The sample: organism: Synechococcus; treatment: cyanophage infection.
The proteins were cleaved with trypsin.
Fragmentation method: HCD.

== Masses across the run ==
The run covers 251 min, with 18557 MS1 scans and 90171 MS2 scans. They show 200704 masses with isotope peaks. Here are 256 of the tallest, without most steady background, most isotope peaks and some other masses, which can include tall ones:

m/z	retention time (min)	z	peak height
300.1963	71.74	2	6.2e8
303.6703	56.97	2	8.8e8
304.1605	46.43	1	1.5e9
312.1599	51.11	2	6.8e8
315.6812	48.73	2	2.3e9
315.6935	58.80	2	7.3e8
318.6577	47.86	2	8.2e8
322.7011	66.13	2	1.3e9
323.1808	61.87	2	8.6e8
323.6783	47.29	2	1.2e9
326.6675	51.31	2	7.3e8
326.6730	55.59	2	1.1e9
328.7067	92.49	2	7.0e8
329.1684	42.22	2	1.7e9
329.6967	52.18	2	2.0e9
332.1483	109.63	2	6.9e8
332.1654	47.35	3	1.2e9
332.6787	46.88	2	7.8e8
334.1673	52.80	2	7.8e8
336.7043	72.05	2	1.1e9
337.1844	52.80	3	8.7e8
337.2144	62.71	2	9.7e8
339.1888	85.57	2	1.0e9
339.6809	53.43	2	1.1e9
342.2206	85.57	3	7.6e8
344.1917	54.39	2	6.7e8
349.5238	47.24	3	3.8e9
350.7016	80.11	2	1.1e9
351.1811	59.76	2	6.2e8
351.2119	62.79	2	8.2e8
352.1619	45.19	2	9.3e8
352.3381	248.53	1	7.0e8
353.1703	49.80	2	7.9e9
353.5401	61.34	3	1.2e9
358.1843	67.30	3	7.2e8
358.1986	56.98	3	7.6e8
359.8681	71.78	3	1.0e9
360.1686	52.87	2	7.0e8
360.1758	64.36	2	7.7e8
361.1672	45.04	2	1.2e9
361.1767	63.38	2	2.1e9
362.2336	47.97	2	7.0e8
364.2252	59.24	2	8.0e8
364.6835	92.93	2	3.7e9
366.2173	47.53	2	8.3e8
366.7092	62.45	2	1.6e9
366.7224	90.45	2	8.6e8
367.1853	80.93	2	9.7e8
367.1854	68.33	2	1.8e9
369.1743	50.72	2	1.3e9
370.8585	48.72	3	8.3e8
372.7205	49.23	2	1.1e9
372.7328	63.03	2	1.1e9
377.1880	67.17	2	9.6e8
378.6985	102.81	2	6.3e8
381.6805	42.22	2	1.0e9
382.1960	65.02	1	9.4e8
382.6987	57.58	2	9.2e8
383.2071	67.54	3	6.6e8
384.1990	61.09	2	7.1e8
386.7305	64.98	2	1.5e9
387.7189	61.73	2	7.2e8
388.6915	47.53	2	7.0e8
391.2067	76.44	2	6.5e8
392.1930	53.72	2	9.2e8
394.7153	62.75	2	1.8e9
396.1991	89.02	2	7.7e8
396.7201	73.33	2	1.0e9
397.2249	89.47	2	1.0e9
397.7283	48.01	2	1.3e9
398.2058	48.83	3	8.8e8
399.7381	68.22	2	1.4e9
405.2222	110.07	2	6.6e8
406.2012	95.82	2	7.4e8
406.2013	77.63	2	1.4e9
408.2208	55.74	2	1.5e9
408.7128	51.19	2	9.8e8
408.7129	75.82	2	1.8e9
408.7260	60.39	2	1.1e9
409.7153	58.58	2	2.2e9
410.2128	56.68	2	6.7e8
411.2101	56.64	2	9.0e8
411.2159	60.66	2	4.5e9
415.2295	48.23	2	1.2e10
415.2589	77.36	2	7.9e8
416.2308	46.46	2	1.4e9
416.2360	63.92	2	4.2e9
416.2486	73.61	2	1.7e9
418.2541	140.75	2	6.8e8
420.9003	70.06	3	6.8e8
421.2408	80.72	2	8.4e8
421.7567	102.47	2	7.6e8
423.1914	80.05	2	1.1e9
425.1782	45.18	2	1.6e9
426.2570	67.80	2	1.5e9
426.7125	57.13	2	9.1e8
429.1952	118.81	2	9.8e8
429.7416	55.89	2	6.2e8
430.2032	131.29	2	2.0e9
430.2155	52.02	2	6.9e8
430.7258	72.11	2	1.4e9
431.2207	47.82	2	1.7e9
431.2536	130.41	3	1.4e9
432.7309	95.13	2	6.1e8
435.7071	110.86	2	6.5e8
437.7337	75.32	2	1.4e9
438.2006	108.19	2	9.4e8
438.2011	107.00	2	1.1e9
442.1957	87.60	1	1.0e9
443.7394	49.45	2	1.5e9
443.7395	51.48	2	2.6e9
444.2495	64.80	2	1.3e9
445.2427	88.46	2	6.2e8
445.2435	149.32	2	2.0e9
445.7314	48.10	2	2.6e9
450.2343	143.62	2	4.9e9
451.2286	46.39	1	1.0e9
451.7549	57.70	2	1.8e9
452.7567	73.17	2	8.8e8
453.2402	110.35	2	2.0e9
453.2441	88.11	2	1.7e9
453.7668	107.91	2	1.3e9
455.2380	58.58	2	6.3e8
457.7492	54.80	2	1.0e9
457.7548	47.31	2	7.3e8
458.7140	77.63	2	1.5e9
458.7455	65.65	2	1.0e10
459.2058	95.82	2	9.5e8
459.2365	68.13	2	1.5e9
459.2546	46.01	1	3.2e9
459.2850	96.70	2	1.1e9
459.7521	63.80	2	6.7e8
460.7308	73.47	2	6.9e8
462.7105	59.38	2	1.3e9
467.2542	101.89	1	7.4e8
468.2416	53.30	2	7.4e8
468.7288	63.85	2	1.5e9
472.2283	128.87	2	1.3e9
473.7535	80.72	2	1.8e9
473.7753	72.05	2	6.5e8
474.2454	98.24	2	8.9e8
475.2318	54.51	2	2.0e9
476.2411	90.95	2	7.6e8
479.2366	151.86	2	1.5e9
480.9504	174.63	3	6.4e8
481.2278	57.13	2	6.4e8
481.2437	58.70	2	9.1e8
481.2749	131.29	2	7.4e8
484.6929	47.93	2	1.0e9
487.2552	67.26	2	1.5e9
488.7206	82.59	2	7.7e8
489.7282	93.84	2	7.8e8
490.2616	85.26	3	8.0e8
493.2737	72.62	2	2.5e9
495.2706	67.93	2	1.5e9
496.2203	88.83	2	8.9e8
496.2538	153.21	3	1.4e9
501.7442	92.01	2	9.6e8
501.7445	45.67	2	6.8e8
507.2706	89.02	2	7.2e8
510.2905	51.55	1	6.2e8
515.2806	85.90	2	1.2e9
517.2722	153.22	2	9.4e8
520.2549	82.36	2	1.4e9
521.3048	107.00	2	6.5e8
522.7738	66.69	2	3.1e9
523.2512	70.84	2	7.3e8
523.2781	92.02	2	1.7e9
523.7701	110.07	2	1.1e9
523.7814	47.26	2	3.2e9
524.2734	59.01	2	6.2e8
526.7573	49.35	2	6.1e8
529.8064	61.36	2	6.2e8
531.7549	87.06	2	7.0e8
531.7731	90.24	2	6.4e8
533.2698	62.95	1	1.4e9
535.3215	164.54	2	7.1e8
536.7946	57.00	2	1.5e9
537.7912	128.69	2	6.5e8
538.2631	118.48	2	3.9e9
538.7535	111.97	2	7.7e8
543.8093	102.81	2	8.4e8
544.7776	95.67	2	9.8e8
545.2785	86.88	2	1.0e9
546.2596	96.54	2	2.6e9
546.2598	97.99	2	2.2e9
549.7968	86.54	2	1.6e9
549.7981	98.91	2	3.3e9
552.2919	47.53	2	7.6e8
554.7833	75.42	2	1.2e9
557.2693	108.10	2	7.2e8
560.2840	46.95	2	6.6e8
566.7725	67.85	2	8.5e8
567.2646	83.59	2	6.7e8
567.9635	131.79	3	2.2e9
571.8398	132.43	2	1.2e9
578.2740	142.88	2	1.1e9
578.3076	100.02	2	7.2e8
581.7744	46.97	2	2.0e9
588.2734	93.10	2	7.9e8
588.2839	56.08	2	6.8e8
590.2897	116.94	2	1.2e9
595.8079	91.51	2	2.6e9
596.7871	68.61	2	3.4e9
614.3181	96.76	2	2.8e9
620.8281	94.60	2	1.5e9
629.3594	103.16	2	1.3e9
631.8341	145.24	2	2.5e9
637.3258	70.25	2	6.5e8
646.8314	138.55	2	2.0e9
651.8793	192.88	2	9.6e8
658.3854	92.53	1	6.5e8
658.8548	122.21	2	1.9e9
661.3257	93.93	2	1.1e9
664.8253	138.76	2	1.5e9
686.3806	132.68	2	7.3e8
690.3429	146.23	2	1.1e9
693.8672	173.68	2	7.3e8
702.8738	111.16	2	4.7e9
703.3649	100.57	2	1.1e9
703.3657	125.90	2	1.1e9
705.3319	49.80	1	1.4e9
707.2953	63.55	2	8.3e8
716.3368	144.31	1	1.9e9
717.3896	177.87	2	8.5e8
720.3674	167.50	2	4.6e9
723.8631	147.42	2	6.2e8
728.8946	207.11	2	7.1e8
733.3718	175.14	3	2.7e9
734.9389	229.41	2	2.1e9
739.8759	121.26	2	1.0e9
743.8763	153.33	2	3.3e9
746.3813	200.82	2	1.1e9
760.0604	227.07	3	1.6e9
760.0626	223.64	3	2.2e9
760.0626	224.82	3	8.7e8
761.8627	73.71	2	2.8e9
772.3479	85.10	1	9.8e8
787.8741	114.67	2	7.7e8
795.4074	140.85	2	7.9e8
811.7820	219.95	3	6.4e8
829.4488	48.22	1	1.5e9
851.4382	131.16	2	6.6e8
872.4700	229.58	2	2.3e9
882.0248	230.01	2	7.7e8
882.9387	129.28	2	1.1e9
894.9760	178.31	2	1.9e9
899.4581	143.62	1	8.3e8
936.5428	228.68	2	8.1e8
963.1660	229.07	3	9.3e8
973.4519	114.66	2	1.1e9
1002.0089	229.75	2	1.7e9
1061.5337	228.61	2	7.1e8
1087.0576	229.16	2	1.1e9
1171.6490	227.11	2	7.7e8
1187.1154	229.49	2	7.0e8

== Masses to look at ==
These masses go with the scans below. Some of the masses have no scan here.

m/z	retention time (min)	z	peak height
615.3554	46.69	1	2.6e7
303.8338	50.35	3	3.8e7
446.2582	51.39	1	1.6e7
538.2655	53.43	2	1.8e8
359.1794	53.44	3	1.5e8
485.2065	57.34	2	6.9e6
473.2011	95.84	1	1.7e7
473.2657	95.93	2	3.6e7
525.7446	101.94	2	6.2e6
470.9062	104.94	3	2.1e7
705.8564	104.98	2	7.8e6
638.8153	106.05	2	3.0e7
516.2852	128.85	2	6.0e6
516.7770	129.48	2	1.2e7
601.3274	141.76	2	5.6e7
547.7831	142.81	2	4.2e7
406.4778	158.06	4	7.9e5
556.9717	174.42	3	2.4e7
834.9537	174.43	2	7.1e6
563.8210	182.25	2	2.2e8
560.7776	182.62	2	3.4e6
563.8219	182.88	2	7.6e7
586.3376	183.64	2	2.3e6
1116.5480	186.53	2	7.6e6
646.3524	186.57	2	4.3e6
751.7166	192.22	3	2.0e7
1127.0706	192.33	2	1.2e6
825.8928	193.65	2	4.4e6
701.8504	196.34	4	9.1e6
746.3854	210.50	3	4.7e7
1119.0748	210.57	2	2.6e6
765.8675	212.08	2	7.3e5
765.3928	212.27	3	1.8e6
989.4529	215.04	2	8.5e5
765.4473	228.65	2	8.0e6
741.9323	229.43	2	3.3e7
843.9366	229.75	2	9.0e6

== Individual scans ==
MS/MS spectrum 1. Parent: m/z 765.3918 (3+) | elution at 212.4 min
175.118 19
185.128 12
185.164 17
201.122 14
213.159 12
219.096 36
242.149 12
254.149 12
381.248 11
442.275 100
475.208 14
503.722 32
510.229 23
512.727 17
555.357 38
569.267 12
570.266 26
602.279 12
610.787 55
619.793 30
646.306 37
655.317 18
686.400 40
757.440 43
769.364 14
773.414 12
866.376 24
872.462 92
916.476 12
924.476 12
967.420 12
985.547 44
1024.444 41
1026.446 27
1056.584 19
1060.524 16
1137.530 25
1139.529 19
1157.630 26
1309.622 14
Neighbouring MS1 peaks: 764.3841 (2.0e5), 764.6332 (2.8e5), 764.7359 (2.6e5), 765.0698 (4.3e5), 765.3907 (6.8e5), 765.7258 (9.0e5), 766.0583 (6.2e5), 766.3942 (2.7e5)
Fragment matches: {"y1": 175.12, "internal-AI": 185.13, "internal-IPIG": 381.25, "y4": 442.28, "b8-H2O++": 475.21, "b9-H2O++": 503.72, "b4": 510.23, "b9++": 512.73, "y5": 555.36, "b10++": 569.27, "b11-H2O++": 610.79, "b11++": 619.79, "b12-H2O++": 646.31, "b12++": 655.32, "y6": 686.40, "y7": 757.44, "b14++": 769.36, "b7": 866.38, "y8": 872.46, "b8": 967.42, "y9": 985.55, "b9": 1024.44, "y10": 1056.58, "b20++": 1060.52, "b10": 1137.53, "y11": 1157.63, "b12": 1309.62}
Best match: SVH[+57.0215]EPMQTGITAIDAMIPIGR, probability 55% / SVHE[+57.0215]PMQTGITAIDAMIPIGR, probability 10% / other, probability 35%
These differ only in where the modification sits.

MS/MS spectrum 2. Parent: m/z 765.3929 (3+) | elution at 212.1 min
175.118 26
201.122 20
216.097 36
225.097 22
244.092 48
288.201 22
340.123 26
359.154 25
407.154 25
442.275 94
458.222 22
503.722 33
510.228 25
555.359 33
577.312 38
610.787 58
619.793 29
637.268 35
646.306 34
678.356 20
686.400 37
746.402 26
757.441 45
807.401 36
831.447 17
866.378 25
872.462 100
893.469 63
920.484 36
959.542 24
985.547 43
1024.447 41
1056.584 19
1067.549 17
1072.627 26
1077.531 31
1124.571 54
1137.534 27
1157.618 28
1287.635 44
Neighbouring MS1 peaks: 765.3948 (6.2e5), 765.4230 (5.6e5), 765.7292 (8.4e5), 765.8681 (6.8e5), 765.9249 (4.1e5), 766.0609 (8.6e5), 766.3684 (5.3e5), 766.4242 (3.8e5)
Fragment matches: {"y1": 175.12, "y4": 442.28, "b9-H2O++": 503.72, "b4": 510.23, "y5": 555.36, "b11-H2O++": 610.79, "b11++": 619.79, "b12-H2O++": 646.31, "y6": 686.40, "y7": 757.44, "b7": 866.38, "y8": 872.46, "y9": 985.55, "b9": 1024.45, "y10": 1056.58, "b10": 1137.53}
Best match: SVH[+57.0215]EPMQTGITAIDAMIPIGR, probability 45% / [+57.0215]-SVHEPMQTGITAIDAMIPIGR, probability 15% / SVHE[+57.0215]PMQTGITAIDAMIPIGR, probability 5% / other, probability 35%
These differ only in where the modification sits.

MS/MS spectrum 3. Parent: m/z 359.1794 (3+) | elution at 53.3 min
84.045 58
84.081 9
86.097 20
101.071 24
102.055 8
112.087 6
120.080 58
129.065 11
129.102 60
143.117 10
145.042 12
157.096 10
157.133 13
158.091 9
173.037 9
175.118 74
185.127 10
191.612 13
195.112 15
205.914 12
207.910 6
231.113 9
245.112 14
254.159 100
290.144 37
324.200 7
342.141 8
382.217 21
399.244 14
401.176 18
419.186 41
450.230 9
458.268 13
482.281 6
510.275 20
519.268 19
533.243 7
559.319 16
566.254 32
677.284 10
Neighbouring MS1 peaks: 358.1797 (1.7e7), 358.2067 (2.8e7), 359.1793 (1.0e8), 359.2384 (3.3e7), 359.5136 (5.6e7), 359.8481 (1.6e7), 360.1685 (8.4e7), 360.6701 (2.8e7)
Fragment matches: {"immonium E-H2O": 84.05, "immonium Q": 101.07, "immonium E": 102.06, "immonium R-NH3": 112.09, "immonium F": 120.08, "y1-NH3": 158.09, "y1": 175.12, "b3++": 191.61, "b2": 254.16, "y2": 290.14, "b3": 382.22, "y3-H2O": 401.18, "y3": 419.19, "a4": 482.28, "b4": 510.28, "y4": 566.25, "y5-NH3": 677.28}
Best match: RPQQFEDR, probability 99%

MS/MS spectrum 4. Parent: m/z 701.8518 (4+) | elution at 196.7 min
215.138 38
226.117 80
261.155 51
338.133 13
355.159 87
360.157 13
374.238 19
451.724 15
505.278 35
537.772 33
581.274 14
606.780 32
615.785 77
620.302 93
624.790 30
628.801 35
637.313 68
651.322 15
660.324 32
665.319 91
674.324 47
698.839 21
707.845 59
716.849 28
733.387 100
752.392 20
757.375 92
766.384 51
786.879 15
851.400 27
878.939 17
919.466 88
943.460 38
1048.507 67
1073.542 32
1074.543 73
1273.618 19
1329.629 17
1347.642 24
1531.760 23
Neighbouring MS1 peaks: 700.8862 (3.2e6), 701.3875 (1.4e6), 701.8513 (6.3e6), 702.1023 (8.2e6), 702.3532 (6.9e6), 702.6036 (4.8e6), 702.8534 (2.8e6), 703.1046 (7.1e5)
Fragment matches: {"internal-PQ": 226.12, "y2": 261.16, "internal-PQE": 355.16, "internal-LDM": 360.16, "y3": 374.24, "y7-NH3++": 451.72, "y4": 505.28, "y5": 620.30, "y10-NH3++": 628.80, "y10++": 637.31, "b14-H2O++": 707.85, "b14++": 716.85, "y6": 733.39, "b15-H2O++": 757.38, "b15++": 766.38, "b17++": 878.94, "y7": 919.47, "b18++": 943.46, "y8": 1048.51, "y10": 1273.62, "b24++": 1329.63, "b15": 1531.76}
Best match: AIPNTHLVMHGSSSVPQEWLDMINK, probability 90%

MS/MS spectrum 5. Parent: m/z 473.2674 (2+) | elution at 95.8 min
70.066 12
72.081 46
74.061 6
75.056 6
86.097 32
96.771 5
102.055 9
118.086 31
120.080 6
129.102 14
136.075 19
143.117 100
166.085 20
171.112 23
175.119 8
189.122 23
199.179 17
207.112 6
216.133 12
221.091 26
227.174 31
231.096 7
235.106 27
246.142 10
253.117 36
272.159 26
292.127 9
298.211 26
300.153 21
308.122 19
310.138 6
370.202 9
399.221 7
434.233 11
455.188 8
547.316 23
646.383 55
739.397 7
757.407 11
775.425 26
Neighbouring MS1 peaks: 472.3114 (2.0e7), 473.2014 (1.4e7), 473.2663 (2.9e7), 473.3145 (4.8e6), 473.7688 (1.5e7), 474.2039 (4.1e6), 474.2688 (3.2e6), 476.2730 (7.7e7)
Fragment matches: {"immonium P": 70.07, "immonium V": 72.08, "immonium T": 74.06, "immonium L/I": 86.10, "immonium E": 102.06, "y1": 118.09, "y2-H2O": 171.11, "y2": 189.12, "b2": 216.13, "b3-NH3": 300.15, "b7-H2O++": 370.20, "b7-H2O": 739.40, "b7": 757.41}
Best match: SKTPLTEAV, probability 50% / other, probability 50%

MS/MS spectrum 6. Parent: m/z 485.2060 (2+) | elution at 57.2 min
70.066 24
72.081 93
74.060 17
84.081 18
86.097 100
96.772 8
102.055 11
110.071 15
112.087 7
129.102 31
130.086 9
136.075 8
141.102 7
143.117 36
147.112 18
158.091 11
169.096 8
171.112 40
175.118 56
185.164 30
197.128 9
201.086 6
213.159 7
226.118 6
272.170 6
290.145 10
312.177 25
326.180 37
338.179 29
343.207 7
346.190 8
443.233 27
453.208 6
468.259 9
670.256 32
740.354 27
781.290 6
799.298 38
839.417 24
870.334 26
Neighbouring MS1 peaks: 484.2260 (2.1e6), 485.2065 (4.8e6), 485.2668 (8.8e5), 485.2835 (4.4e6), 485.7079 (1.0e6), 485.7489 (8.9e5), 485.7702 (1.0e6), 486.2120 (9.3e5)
Fragment matches: {"immonium V": 72.08, "immonium E": 102.06, "immonium R-NH3": 112.09, "immonium Y": 136.08, "a2": 143.12, "y1-NH3": 158.09, "b2": 171.11, "y1": 175.12, "internal-AE": 201.09, "y2": 338.18, "y3": 453.21, "y5": 670.26, "y6-H2O": 781.29, "y6": 799.30, "y7": 870.33}
Best match: VAEGC[+57.0215]DYR, probability 99%

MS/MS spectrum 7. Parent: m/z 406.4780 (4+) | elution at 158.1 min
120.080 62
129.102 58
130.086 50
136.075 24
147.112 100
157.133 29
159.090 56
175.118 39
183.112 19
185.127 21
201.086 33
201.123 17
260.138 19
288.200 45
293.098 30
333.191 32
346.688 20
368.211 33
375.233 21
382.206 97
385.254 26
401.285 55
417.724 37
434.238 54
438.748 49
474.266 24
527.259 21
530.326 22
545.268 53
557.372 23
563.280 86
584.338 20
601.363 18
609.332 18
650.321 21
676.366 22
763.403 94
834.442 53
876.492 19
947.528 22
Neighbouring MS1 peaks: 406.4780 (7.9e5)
Fragment matches: {"y1-H2O": 129.10, "y1-NH3": 130.09, "y1": 147.11, "internal-LA-CO": 157.13, "immonium W": 159.09, "internal-LA": 185.13, "y2": 333.19, "b6++": 346.69, "b7++": 382.21, "y3": 434.24, "b8++": 438.75, "b9++": 474.27, "y4-H2O": 545.27, "y4": 563.28, "y5": 676.37, "b7": 763.40, "b8": 876.49, "b9": 947.53}
Best match: KHSPELAIALETWK, probability 99%

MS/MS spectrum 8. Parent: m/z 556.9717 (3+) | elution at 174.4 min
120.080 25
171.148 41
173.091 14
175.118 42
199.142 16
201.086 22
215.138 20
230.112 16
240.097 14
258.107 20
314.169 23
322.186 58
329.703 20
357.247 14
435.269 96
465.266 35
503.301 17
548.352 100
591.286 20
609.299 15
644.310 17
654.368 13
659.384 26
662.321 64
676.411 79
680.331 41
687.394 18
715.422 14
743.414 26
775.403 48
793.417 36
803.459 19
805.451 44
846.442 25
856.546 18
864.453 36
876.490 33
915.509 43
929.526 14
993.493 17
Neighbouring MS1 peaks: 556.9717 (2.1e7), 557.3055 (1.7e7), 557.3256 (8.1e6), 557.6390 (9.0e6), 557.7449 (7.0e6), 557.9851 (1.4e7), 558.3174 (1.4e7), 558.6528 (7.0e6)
Fragment matches: {"internal-TA": 173.09, "y1": 175.12, "internal-AE": 201.09, "a2": 215.14, "internal-LAE": 314.17, "b5-H2O": 591.29, "b5": 609.30, "y5-NH3": 659.38, "b6-H2O": 662.32, "y5": 676.41, "b6": 680.33, "b7-H2O": 775.40, "b7": 793.42, "y6": 805.45, "b8-H2O": 846.44, "b8": 864.45, "y7": 876.49, "b9": 993.49}
Best match: EIQHTALAEKLLM[+15.9949]R, probability 90%

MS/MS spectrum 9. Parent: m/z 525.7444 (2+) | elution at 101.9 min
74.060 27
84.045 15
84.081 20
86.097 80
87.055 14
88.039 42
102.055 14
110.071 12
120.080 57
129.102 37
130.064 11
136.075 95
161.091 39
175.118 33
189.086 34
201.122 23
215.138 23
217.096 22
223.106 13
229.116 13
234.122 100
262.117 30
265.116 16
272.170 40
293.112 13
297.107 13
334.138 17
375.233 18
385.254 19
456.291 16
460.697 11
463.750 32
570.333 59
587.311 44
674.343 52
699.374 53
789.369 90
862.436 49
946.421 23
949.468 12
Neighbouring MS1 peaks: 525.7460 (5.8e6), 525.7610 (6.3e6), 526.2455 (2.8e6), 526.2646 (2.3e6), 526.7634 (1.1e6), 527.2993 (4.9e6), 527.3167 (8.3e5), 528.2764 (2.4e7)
Fragment matches: {"immonium L/I": 86.10, "a1": 87.06, "immonium D": 88.04, "immonium F": 120.08, "y1": 175.12, "a2": 234.12, "b2": 262.12, "y3": 375.23, "y5": 587.31, "y6": 674.34, "y7": 789.37}
Best match: NFDSPDLSR, probability 99%

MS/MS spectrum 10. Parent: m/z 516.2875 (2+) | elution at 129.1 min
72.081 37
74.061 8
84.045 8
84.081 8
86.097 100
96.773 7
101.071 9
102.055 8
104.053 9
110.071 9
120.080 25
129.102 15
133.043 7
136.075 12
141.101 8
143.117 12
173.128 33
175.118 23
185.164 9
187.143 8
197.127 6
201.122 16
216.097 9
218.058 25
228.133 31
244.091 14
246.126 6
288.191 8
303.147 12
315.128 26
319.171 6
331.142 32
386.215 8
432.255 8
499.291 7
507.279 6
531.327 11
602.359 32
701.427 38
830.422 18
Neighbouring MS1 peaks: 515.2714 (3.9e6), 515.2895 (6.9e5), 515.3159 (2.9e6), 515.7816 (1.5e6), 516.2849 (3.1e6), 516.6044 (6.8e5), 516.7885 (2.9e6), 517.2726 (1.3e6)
Fragment matches: {"immonium V": 72.08, "immonium L/I": 86.10, "a1": 133.04, "y1": 175.12, "b2": 218.06, "a3": 303.15, "y3": 319.17, "b3": 331.14, "parent-H2O++": 507.28, "y5": 531.33, "y6": 602.36, "y7": 701.43}
Best match: C[+57.0215]GIVALVGSR, probability 50% / C[+57.0215]GIVAVIGSR, probability 40% / other, probability 10%
More than one peptide fits the precursor and some of the fragments.

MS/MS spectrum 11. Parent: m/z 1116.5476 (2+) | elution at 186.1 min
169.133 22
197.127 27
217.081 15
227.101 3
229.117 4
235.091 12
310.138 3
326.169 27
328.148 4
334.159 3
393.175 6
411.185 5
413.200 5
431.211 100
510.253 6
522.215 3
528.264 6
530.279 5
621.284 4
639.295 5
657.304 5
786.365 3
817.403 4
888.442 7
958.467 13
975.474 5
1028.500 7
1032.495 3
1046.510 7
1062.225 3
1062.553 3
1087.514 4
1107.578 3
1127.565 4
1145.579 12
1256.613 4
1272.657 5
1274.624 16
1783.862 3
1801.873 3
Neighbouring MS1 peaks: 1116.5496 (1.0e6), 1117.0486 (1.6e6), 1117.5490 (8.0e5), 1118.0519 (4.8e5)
Fragment matches: none
Best match: no peptide assigned

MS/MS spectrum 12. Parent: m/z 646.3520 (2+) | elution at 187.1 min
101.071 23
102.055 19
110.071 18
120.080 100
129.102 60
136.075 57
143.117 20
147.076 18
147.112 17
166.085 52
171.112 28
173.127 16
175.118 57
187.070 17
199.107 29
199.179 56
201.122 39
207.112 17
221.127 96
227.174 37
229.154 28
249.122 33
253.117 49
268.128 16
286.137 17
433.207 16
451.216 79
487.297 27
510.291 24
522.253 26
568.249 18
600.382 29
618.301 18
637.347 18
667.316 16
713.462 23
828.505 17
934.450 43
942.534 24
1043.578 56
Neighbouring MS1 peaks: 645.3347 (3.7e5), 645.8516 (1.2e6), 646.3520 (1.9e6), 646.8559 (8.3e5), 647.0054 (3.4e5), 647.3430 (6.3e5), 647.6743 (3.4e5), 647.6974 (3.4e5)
Fragment matches: {"immonium Q": 101.07, "immonium F": 120.08, "y1": 175.12, "a2": 221.13, "b2": 249.12, "y4": 487.30, "y5": 600.38, "parent-H2O++": 637.35, "y6": 713.46, "y8": 942.53, "y9": 1043.58}
Best match: TFTNDLIQAIR, probability 99%

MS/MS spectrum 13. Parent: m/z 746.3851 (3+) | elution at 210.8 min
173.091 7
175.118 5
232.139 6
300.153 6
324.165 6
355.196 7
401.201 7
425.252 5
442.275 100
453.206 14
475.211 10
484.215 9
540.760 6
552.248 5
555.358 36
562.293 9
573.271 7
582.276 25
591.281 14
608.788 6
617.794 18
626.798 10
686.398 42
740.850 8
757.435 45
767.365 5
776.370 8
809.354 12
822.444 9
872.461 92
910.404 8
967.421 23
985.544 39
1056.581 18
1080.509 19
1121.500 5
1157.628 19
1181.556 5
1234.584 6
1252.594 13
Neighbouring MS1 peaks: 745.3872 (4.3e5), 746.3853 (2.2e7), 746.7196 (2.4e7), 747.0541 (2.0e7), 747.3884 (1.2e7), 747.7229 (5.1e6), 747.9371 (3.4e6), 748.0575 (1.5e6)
Fragment matches: {"internal-TA": 173.09, "y1": 175.12, "y2": 232.14, "internal-AID": 300.15, "b3": 324.17, "internal-TAID": 401.20, "y4-NH3": 425.25, "y4": 442.28, "b4": 453.21, "b9-H2O++": 475.21, "b9++": 484.22, "b10++": 540.76, "y5": 555.36, "b11-H2O++": 582.28, "b11++": 591.28, "b12-H2O++": 617.79, "b12++": 626.80, "y6": 686.40, "b14++": 740.85, "y7": 757.44, "b15-H2O++": 767.37, "b15++": 776.37, "b7": 809.35, "y8": 872.46, "b8": 910.40, "b9": 967.42, "y9": 985.54, "y10": 1056.58, "b10": 1080.51, "y11": 1157.63, "b11": 1181.56, "b12-H2O": 1234.58, "b12": 1252.59}
Best match: SVHEPMQTGITAIDAMIPIGR, probability 99%

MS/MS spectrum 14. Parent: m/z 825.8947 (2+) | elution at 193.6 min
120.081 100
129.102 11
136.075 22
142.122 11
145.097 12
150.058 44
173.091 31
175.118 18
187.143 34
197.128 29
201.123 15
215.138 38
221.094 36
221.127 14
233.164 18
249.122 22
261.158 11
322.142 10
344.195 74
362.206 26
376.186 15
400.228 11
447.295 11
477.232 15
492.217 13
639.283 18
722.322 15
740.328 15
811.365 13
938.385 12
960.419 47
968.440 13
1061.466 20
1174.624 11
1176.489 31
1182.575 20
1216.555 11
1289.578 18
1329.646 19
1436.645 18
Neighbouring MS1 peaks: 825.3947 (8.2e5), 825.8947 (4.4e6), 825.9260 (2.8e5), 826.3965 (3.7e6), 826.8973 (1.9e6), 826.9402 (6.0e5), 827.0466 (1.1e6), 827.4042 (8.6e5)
Fragment matches: {"immonium F": 120.08, "internal-TA-CO": 145.10, "y1": 150.06, "internal-TA": 173.09, "a2": 187.14, "b2-H2O": 197.13, "b2": 215.14, "y2": 221.09, "internal-TF-CO": 221.13, "internal-FL-CO": 233.16, "internal-TF": 249.12, "internal-FL": 261.16, "y3": 322.14, "b3-H2O": 344.20, "b3": 362.21, "internal-FLD": 376.19, "internal-TFLD": 477.23, "internal-PGHEA": 492.22, "internal-PGHEAF": 639.28, "y9": 960.42, "y10": 1061.47, "y11": 1176.49, "b11": 1182.58, "y12": 1289.58, "b12": 1329.65, "y13": 1436.65}
Best match: ITFLDTPGHEAFTAM, probability 70% / LTFLDTPGHEAFTAM, probability 25%
These differ only by I and L, which have the same mass.

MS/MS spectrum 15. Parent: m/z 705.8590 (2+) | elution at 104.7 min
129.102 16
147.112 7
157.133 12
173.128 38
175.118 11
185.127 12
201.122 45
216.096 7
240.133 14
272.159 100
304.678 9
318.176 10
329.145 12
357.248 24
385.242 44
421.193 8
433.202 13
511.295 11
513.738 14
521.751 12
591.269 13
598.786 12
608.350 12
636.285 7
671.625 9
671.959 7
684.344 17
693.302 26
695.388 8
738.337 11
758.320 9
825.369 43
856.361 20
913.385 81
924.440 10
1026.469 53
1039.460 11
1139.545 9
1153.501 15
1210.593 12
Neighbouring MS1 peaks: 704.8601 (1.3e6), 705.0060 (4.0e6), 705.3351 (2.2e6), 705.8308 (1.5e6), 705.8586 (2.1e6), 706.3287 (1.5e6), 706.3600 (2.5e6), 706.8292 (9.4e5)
Fragment matches: {"internal-AI-CO": 157.13, "a2": 173.13, "internal-AI": 185.13, "b2": 201.12, "internal-SQ": 216.10, "b3": 272.16, "a4": 357.25, "b4": 385.24, "y4": 421.19, "y10++": 513.74, "y6": 636.29, "y7": 693.30, "y8": 856.36, "y9": 913.39, "y10": 1026.47, "y11": 1139.55, "y12": 1210.59}
Best match: TVAIIGYGSQGHAH, probability 99%

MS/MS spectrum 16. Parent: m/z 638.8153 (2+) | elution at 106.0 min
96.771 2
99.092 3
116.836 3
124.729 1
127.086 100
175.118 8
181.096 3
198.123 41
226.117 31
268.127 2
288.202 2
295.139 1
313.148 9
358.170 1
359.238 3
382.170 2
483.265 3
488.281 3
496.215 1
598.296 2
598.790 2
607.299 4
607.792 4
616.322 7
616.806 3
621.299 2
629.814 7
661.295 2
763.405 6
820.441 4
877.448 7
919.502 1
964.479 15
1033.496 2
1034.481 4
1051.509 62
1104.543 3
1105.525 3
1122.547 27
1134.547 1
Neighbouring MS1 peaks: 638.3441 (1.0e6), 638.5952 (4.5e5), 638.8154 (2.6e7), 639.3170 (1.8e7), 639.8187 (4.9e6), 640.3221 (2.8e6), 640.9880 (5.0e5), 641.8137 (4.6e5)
Fragment matches: {"a1": 127.09, "y1": 175.12, "a2": 198.12, "b2": 226.12, "y2": 288.20, "b3-H2O": 295.14, "b3": 313.15, "y3": 359.24, "b4-H2O": 382.17, "y4": 488.28, "b5-H2O": 496.22, "parent-H2O++": 629.81, "b6": 661.30, "y6": 763.41, "y7": 877.45, "y8": 964.48, "y9-H2O": 1033.50, "y9-NH3": 1034.48, "y9": 1051.51, "y10-H2O": 1104.54, "y10-NH3": 1105.53, "y10": 1122.55}
Best match: [+57.0215]-PASSNFQEAIR, probability 65% / other, probability 35%

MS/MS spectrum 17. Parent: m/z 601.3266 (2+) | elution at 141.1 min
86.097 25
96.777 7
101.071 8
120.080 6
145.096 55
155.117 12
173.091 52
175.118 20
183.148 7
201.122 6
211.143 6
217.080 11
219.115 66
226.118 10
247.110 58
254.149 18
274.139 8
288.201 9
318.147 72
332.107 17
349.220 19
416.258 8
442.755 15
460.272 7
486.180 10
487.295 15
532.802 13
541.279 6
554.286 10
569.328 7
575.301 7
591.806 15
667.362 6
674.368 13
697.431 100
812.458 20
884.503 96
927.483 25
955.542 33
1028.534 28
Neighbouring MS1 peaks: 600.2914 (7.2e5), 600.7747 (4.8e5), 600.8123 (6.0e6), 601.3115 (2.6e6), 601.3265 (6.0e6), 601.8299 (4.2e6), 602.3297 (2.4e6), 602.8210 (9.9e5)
Fragment matches: {"immonium L/I": 86.10, "internal-PI-CO": 183.15, "y2-NH3": 201.12, "internal-PI": 211.14, "a2": 219.12, "b2": 247.11, "b3-CH4SO": 254.15, "b3": 318.15, "y8++": 442.76, "y4": 460.27, "parent-CH4SO++": 569.33, "y5": 575.30, "internal-PIVDEI": 667.36, "y6": 674.37, "y8": 884.50, "y9": 955.54}
Best match: M[+15.9949]VAPIVDEIAK, probability 99%

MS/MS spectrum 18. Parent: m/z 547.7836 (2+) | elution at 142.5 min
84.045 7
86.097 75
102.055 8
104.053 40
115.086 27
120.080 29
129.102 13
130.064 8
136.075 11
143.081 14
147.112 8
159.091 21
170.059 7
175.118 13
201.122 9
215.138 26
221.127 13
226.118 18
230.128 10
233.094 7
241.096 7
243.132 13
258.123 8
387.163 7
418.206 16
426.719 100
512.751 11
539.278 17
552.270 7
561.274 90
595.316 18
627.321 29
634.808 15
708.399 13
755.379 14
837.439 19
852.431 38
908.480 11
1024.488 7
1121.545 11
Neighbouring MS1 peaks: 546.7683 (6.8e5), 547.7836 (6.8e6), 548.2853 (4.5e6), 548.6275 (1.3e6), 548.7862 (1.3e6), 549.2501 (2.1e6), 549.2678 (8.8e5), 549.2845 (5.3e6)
Fragment matches: {"immonium E-H2O": 84.05, "immonium L/I": 86.10, "immonium E": 102.06, "immonium Y": 136.08, "immonium W": 159.09, "y1": 175.12, "a2": 230.13, "b2": 258.12, "b3": 387.16, "y5": 595.32, "y6": 708.40, "y7": 837.44, "y8": 908.48}
Best match: WAELGTVYR, probability 99%

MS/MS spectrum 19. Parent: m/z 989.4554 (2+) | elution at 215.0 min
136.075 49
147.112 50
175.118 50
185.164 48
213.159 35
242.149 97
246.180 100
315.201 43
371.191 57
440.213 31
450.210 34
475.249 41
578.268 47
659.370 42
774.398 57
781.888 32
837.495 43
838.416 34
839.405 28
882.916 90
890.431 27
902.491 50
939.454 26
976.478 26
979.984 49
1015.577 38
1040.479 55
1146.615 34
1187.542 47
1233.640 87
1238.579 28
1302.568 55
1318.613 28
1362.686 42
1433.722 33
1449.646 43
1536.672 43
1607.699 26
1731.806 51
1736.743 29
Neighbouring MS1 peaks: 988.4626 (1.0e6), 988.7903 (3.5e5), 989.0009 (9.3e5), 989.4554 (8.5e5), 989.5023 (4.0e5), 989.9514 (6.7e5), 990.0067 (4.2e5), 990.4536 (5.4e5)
Fragment matches: {"y1": 175.12, "b2": 242.15, "b3": 371.19, "y3": 450.21, "y4": 578.27, "y6": 838.42, "y8-CH4SO": 976.48, "y8": 1040.48, "y9": 1187.54, "y10-CH4SO": 1238.58, "y10": 1302.57, "y11": 1449.65, "y12": 1536.67, "y13": 1607.70, "y14": 1736.74}
Best match: LQEASFDFSDFLQQM[+15.9949]R, probability 99%

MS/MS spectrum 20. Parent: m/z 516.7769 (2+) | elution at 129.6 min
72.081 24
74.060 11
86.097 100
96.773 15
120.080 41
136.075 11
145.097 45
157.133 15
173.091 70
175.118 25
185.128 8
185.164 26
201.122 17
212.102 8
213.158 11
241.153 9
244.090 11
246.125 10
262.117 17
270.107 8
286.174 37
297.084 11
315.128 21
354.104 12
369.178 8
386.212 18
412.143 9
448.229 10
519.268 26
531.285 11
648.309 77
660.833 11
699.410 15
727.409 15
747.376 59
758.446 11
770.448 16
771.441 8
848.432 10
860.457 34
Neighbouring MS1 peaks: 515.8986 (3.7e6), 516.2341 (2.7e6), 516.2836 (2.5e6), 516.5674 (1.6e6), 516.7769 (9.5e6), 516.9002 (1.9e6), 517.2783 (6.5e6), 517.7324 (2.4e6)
Fragment matches: {"immonium V": 72.08, "a1": 74.06, "immonium L/I": 86.10, "a2": 145.10, "internal-AL-CO": 157.13, "b2": 173.09, "y1": 175.12, "internal-AL": 185.13, "internal-LV-CO": 185.16, "internal-LV": 213.16, "b3": 286.17, "y3": 448.23, "y4": 519.27, "y5": 648.31, "y6": 747.38, "y7": 860.46}
Best match: TALVEALC[+57.0215]R, probability 99%

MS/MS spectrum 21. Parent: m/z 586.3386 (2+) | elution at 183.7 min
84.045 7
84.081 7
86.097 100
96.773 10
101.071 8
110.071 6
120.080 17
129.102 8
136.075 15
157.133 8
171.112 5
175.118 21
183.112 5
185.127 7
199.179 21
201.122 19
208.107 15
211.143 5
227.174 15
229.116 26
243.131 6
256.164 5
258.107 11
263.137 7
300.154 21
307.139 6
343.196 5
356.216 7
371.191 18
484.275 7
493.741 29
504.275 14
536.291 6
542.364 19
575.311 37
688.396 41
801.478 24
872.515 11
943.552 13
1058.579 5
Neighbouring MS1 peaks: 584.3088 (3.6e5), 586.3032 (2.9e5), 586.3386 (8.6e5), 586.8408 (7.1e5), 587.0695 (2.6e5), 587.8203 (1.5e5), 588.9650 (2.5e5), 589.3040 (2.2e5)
Fragment matches: {"immonium E-H2O": 84.05, "immonium L/I": 86.10, "internal-AL-CO": 157.13, "y1": 175.12, "internal-AL": 185.13, "internal-LL-CO": 199.18, "a2": 201.12, "internal-LL": 227.17, "b2": 229.12, "internal-LE": 243.13, "internal-AAL": 256.16, "internal-DAA": 258.11, "b3": 300.15, "a4": 343.20, "b4": 371.19, "b5": 484.28, "y4": 504.28, "y5": 575.31, "y6": 688.40, "y7": 801.48, "y8": 872.52, "y9": 943.55, "y10": 1058.58}
Best match: LDAALLASLER, probability 99%

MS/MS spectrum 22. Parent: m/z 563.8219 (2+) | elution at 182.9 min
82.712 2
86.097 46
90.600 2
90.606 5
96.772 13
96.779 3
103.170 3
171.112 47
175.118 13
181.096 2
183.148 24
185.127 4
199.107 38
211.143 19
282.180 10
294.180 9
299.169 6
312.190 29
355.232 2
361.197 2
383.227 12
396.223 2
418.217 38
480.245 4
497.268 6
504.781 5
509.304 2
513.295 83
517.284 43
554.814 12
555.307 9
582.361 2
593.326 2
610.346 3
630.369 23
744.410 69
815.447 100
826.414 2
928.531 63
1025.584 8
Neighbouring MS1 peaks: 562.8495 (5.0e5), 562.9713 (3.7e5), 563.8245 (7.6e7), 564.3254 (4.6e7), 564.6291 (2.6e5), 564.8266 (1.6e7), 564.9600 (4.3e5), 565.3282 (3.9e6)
Fragment matches: {"immonium L/I": 86.10, "a2": 171.11, "y1": 175.12, "b2-H2O": 181.10, "internal-PL-CO": 183.15, "internal-LA": 185.13, "b2": 199.11, "internal-PL": 211.14, "internal-PLA": 282.18, "b3-H2O": 294.18, "internal-LAN": 299.17, "b3": 312.19, "a4": 355.23, "y2": 361.20, "b4": 383.23, "internal-PLAN": 396.22, "y3": 418.22, "b5-NH3": 480.25, "b5": 497.27, "y9-NH3++": 504.78, "internal-PLANL": 509.30, "y9++": 513.30, "y4": 517.28, "parent-H2O++": 554.81, "parent-NH3++": 555.31, "a6": 582.36, "b6-NH3": 593.33, "b6": 610.35, "y5": 630.37, "y6": 744.41, "y7": 815.45, "y8": 928.53, "y9": 1025.58}
Best match: TPLANLVGWR, probability 65% / TPIANLVGWR, probability 35%
These differ only by I and L, which have the same mass.

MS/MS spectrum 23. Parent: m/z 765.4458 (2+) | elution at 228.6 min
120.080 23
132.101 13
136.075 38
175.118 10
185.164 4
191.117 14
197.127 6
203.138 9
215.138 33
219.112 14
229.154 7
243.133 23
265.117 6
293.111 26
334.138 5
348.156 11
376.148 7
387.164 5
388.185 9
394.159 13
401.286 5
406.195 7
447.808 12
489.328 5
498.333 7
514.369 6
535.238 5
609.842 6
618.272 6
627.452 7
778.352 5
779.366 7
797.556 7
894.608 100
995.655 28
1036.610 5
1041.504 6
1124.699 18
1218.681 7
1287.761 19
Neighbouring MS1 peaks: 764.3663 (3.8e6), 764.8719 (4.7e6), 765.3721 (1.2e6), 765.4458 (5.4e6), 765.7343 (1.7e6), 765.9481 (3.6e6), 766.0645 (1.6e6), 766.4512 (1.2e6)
Fragment matches: {"immonium Y": 136.08, "y1": 175.12, "a2": 215.14, "b2": 243.13, "internal-YE-CO": 265.12, "internal-YE": 293.11, "internal-YET-H2O": 376.15, "b3-H2O": 388.19, "internal-YET": 394.16, "y3": 401.29, "b3": 406.20, "y8++": 447.81, "y9-H2O++": 489.33, "y9++": 498.33, "y4": 514.37, "b4": 535.24, "b5-H2O": 618.27, "y5": 627.45, "y7": 797.56, "y8": 894.61, "y9": 995.66, "y10": 1124.70, "y11": 1287.76}
Best match: EIYETPGLLLLIR, probability 99%

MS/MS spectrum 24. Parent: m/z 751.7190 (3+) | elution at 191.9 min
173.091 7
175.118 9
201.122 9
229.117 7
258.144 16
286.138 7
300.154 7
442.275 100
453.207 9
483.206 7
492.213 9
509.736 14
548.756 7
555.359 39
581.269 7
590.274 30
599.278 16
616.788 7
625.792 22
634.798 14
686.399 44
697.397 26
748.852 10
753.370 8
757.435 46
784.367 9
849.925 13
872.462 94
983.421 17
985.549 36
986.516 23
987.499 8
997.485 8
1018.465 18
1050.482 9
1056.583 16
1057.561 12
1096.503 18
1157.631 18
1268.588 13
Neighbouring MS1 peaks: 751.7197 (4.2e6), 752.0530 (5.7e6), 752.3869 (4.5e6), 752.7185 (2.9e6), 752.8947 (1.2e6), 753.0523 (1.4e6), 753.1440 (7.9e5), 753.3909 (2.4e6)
Compared with scan 13, the neutral mass is about 16.00 Da heavier. Shared peaks include scan 13's y4, y5, y6, y7, y8, y9, y10 and y11. Moved by the same mass, divided by the ion's charge: scan 13's b9 to 983.42, b9++ to 492.21, b10 to 1096.50, b10++ to 548.76, b11++ to 599.28.
Fragment matches: {"internal-TA": 173.09, "y1": 175.12, "internal-ID-CO": 201.12, "internal-ID": 229.12, "internal-AID": 300.15, "y4": 442.28, "b4": 453.21, "b9-H2O++": 483.21, "b9++": 492.21, "b10++": 548.76, "y5": 555.36, "b11-H2O++": 590.27, "b11++": 599.28, "b12-H2O++": 625.79, "b12++": 634.80, "y6": 686.40, "b14++": 748.85, "y7": 757.44, "b15++": 784.37, "y8": 872.46, "b9": 983.42, "y9": 985.55, "y10": 1056.58, "b10": 1096.50, "y11": 1157.63, "b12": 1268.59}
Best match: SVHEPM[+15.9949]QTGITAIDAMIPIGR, probability 90%

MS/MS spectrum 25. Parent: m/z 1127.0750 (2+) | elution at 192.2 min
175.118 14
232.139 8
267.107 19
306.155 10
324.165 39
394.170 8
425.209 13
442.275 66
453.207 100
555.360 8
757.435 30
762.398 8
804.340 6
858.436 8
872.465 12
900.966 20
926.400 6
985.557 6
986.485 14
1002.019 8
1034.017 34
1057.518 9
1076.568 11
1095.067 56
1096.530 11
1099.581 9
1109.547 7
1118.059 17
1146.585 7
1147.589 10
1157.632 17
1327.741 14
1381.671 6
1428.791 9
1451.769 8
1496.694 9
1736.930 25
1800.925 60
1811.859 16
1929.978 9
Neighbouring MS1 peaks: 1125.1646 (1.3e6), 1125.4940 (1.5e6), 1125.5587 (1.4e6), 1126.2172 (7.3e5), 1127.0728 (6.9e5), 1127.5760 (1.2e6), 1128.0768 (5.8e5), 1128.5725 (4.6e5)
The same neutral mass as scan 24, in a different charge state and at about the same time. Recurring here: scan 24's b4, y1, y4, y5, y7, y8 and y11.
Fragment matches: {"y1": 175.12, "y2": 232.14, "internal-HE": 267.11, "b3-H2O": 306.16, "b3": 324.17, "a4": 425.21, "y4": 442.28, "b4": 453.21, "y5": 555.36, "y7": 757.44, "y8": 872.47, "y17++": 900.97, "b8": 926.40, "y19-CH4SO++": 1002.02, "y19++": 1034.02, "parent-CH4SO++": 1095.07, "parent-H2O++": 1118.06, "y11": 1157.63, "y13": 1327.74, "b13": 1381.67, "y14": 1428.79, "b14": 1496.69, "y17-CH4SO": 1736.93, "y17": 1800.93, "b17": 1811.86, "y18": 1929.98}
Best match: SVHEPM[+15.9949]QTGITAIDAMIPIGR, probability 90%

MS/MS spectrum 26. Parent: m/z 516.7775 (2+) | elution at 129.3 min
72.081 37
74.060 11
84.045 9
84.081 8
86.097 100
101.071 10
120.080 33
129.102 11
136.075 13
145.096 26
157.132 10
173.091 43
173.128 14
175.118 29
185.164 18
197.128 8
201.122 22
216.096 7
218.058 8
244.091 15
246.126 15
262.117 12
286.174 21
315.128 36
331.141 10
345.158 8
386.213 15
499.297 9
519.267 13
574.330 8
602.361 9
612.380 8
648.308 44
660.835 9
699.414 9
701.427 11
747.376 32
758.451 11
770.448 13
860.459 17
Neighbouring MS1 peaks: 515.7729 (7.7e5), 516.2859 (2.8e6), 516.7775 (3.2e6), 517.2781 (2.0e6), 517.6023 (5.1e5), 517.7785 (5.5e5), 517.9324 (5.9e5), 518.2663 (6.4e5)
The same precursor as scan 20 and at about the same time. Shared peaks include scan 20's b2, b3, y1, y4, y5, y6 and y7.
Fragment matches: {"immonium V": 72.08, "a1": 74.06, "immonium E-H2O": 84.05, "immonium L/I": 86.10, "a2": 145.10, "b2": 173.09, "y1": 175.12, "b3": 286.17, "internal-ALC[+57.0215]": 345.16, "y4": 519.27, "y5": 648.31, "y6": 747.38, "y7": 860.46}
Best match: TALVEALC[+57.0215]R, probability 99%

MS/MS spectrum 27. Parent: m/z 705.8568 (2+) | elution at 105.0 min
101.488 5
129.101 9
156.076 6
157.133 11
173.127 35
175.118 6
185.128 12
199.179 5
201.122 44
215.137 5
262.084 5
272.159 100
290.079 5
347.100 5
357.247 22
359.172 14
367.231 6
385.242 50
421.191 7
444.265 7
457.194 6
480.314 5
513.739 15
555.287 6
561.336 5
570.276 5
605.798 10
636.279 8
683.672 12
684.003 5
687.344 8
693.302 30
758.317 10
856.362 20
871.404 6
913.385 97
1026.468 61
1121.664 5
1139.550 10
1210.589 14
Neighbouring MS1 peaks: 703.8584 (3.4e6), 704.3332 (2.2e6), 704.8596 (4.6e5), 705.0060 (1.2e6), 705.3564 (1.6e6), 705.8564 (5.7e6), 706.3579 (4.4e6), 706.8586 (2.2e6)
The same precursor as scan 15 and at about the same time. Recurring here: that scan's y6, y7, y8, y9, y10, y10++, y11 and y12.
Fragment matches: {"y1": 156.08, "internal-AI-CO": 157.13, "a2": 173.13, "internal-AI": 185.13, "b2": 201.12, "b3": 272.16, "a4": 357.25, "b4-H2O": 367.23, "b4": 385.24, "y4": 421.19, "y9++": 457.19, "b5-H2O": 480.31, "y10++": 513.74, "y11++": 570.28, "y12++": 605.80, "y6": 636.28, "y7": 693.30, "y8": 856.36, "y9": 913.39, "y10": 1026.47, "y11": 1139.55, "y12": 1210.59}
Best match: TVAIIGYGSQGHAH, probability 99%

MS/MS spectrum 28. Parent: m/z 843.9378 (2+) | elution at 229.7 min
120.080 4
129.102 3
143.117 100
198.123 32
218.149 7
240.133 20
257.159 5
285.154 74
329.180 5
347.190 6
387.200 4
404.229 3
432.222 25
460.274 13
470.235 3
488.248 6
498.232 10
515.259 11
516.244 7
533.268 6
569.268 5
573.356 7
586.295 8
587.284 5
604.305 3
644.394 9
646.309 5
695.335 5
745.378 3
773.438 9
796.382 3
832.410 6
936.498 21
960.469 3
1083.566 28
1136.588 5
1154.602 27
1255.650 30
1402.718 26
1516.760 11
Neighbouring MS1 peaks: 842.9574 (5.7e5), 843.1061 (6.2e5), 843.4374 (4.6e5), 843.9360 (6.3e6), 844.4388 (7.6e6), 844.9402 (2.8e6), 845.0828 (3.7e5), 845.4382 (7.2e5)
Fragment matches: {"immonium F": 120.08, "y1-H2O": 129.10, "a1": 143.12, "y2": 218.15, "a2": 257.16, "b2": 285.15, "y3-H2O": 329.18, "y3": 347.19, "a3": 404.23, "b3": 432.22, "y4": 460.27, "b4-H2O": 515.26, "b4-NH3": 516.24, "b4": 533.27, "y5": 573.36, "b5-H2O": 586.30, "b5-NH3": 587.28, "b5": 604.31, "y6": 644.39, "y7": 773.44, "y8": 936.50, "y9": 1083.57, "y10-H2O": 1136.59, "y10": 1154.60, "y11": 1255.65, "y12": 1402.72, "y13": 1516.76}
Best match: [+57.0215]-LNFTAFYEALLEAK, probability 80% / other, probability 20%

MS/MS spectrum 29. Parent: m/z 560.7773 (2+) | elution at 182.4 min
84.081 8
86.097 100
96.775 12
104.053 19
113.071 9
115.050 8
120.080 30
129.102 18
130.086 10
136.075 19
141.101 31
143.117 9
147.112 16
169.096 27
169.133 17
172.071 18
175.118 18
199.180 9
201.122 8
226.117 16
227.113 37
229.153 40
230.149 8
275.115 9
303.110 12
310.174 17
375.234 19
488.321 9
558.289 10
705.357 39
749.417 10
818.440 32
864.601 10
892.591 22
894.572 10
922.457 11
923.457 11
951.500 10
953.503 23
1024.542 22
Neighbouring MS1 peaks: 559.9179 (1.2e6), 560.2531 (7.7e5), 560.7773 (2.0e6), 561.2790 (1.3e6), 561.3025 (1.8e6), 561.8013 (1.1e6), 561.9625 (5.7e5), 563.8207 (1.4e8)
Fragment matches: {"immonium K-NH3": 84.08, "immonium L/I": 86.10, "immonium M": 104.05, "b2": 115.05, "immonium F": 120.08, "y1-H2O": 129.10, "y1-NH3": 130.09, "immonium Y": 136.08, "y1": 147.11, "b3": 172.07, "a4": 275.12, "b4": 303.11, "y2": 310.17, "y4": 558.29, "y5": 705.36, "y6": 818.44}
Best match: GGGMIFTFYK, probability 99%

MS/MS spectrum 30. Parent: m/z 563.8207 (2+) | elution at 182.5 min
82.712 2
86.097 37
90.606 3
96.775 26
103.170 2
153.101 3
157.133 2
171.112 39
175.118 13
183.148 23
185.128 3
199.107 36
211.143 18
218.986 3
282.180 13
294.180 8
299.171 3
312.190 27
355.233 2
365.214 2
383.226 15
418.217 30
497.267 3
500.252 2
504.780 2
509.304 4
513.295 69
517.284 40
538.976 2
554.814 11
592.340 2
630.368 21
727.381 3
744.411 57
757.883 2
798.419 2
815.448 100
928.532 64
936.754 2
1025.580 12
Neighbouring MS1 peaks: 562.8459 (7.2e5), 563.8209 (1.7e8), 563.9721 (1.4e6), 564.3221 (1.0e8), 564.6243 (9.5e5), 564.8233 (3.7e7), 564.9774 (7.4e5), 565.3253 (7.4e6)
Fragment matches: {"immonium L/I": 86.10, "internal-LA-CO": 157.13, "a2": 171.11, "y1": 175.12, "internal-PL-CO": 183.15, "internal-LA": 185.13, "b2": 199.11, "internal-PL": 211.14, "internal-PLA": 282.18, "b3-H2O": 294.18, "internal-LAN": 299.17, "b3": 312.19, "a4": 355.23, "b4-H2O": 365.21, "b4": 383.23, "y3": 418.22, "b5": 497.27, "y9-NH3++": 504.78, "internal-PLANL": 509.30, "y9++": 513.30, "y4": 517.28, "parent-H2O++": 554.81, "b6-H2O": 592.34, "y5": 630.37, "y6-NH3": 727.38, "y6": 744.41, "y7-NH3": 798.42, "y7": 815.45, "y8": 928.53, "y9": 1025.58}
Best match: TPLANLVGWR, probability 65% / TPIANLVGWR, probability 35%
These differ only by I and L, which have the same mass.

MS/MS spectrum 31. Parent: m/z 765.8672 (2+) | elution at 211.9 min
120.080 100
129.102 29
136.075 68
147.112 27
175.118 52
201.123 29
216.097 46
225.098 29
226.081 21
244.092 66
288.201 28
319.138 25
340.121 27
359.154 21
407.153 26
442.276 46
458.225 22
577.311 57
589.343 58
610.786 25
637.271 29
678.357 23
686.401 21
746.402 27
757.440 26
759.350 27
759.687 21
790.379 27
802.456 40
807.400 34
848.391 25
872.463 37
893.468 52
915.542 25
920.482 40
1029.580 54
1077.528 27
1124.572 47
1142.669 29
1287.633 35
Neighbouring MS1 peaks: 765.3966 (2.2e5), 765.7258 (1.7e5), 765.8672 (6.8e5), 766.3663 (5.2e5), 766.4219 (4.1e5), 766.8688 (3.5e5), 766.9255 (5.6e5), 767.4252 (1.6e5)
Fragment matches: {"immonium F": 120.08, "y1-H2O": 129.10, "immonium Y": 136.08, "y1": 147.11, "a2": 216.10, "b2-H2O": 226.08, "b2": 244.09, "b3": 407.15, "y4": 577.31, "y5": 678.36, "y6-NH3": 790.38, "y6": 807.40, "y7": 920.48, "y9": 1124.57, "y10": 1287.63}
Best match: NEYGFIETPFWK, probability 99%

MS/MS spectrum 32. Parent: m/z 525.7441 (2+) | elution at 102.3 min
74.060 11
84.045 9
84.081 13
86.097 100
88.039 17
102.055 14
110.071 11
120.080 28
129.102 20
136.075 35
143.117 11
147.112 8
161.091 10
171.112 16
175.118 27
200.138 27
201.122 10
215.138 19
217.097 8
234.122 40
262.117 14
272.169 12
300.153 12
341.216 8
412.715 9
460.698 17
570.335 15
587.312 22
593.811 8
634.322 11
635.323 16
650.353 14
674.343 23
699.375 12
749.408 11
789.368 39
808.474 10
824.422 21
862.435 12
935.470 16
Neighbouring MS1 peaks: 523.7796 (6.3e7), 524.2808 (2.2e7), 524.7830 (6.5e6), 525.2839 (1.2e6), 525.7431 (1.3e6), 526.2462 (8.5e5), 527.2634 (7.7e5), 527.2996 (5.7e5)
The same precursor as scan 9 and at about the same time. The peaks in common include scan 9's b2, y1, y5, y6 and y7.
Fragment matches: {"immonium L/I": 86.10, "immonium D": 88.04, "immonium F": 120.08, "y1": 175.12, "a2": 234.12, "b2": 262.12, "y5": 587.31, "y6": 674.34, "y7": 789.37}
Best match: NFDSPDLSR, probability 98%

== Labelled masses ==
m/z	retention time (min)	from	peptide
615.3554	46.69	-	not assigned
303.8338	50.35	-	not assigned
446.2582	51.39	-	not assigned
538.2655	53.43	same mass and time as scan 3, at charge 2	RPQQFEDR
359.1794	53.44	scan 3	RPQQFEDR
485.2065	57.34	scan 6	VAEGC[+57.0215]DYR
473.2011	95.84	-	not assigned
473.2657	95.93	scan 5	SKTPLTEAV (only a guess)
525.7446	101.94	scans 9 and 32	NFDSPDLSR
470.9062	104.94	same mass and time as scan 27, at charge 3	TVAIIGYGSQGHAH
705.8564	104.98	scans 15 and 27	TVAIIGYGSQGHAH
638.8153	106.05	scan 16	[+57.0215]-PASSNFQEAIR (uncertain)
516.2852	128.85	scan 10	C[+57.0215]GIVALVGSR (only a guess)
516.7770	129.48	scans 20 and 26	TALVEALC[+57.0215]R
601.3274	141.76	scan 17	M[+15.9949]VAPIVDEIAK
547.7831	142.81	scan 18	WAELGTVYR
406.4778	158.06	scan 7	KHSPELAIALETWK
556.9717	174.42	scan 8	EIQHTALAEKLLM[+15.9949]R
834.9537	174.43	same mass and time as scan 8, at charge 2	EIQHTALAEKLLM[+15.9949]R
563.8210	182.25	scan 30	TPLANLVGWR (I or L uncertain)
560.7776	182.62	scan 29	GGGMIFTFYK
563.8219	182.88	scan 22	TPLANLVGWR (I or L uncertain)
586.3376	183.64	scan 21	LDAALLASLER
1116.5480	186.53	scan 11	not assigned
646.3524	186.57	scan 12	TFTNDLIQAIR
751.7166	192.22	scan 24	SVHEPM[+15.9949]QTGITAIDAMIPIGR
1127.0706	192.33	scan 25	SVHEPM[+15.9949]QTGITAIDAMIPIGR
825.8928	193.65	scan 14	ITFLDTPGHEAFTAM (I or L uncertain)
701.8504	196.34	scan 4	AIPNTHLVMHGSSSVPQEWLDMINK
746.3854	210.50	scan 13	SVHEPMQTGITAIDAMIPIGR
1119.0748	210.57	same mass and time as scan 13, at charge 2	SVHEPMQTGITAIDAMIPIGR
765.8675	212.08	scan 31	NEYGFIETPFWK
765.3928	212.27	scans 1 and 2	SVH[+57.0215]EPMQTGITAIDAMIPIGR (uncertain)
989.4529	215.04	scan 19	LQEASFDFSDFLQQM[+15.9949]R
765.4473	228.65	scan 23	EIYETPGLLLLIR
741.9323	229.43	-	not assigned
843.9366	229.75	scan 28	[+57.0215]-LNFTAFYEALLEAK (uncertain)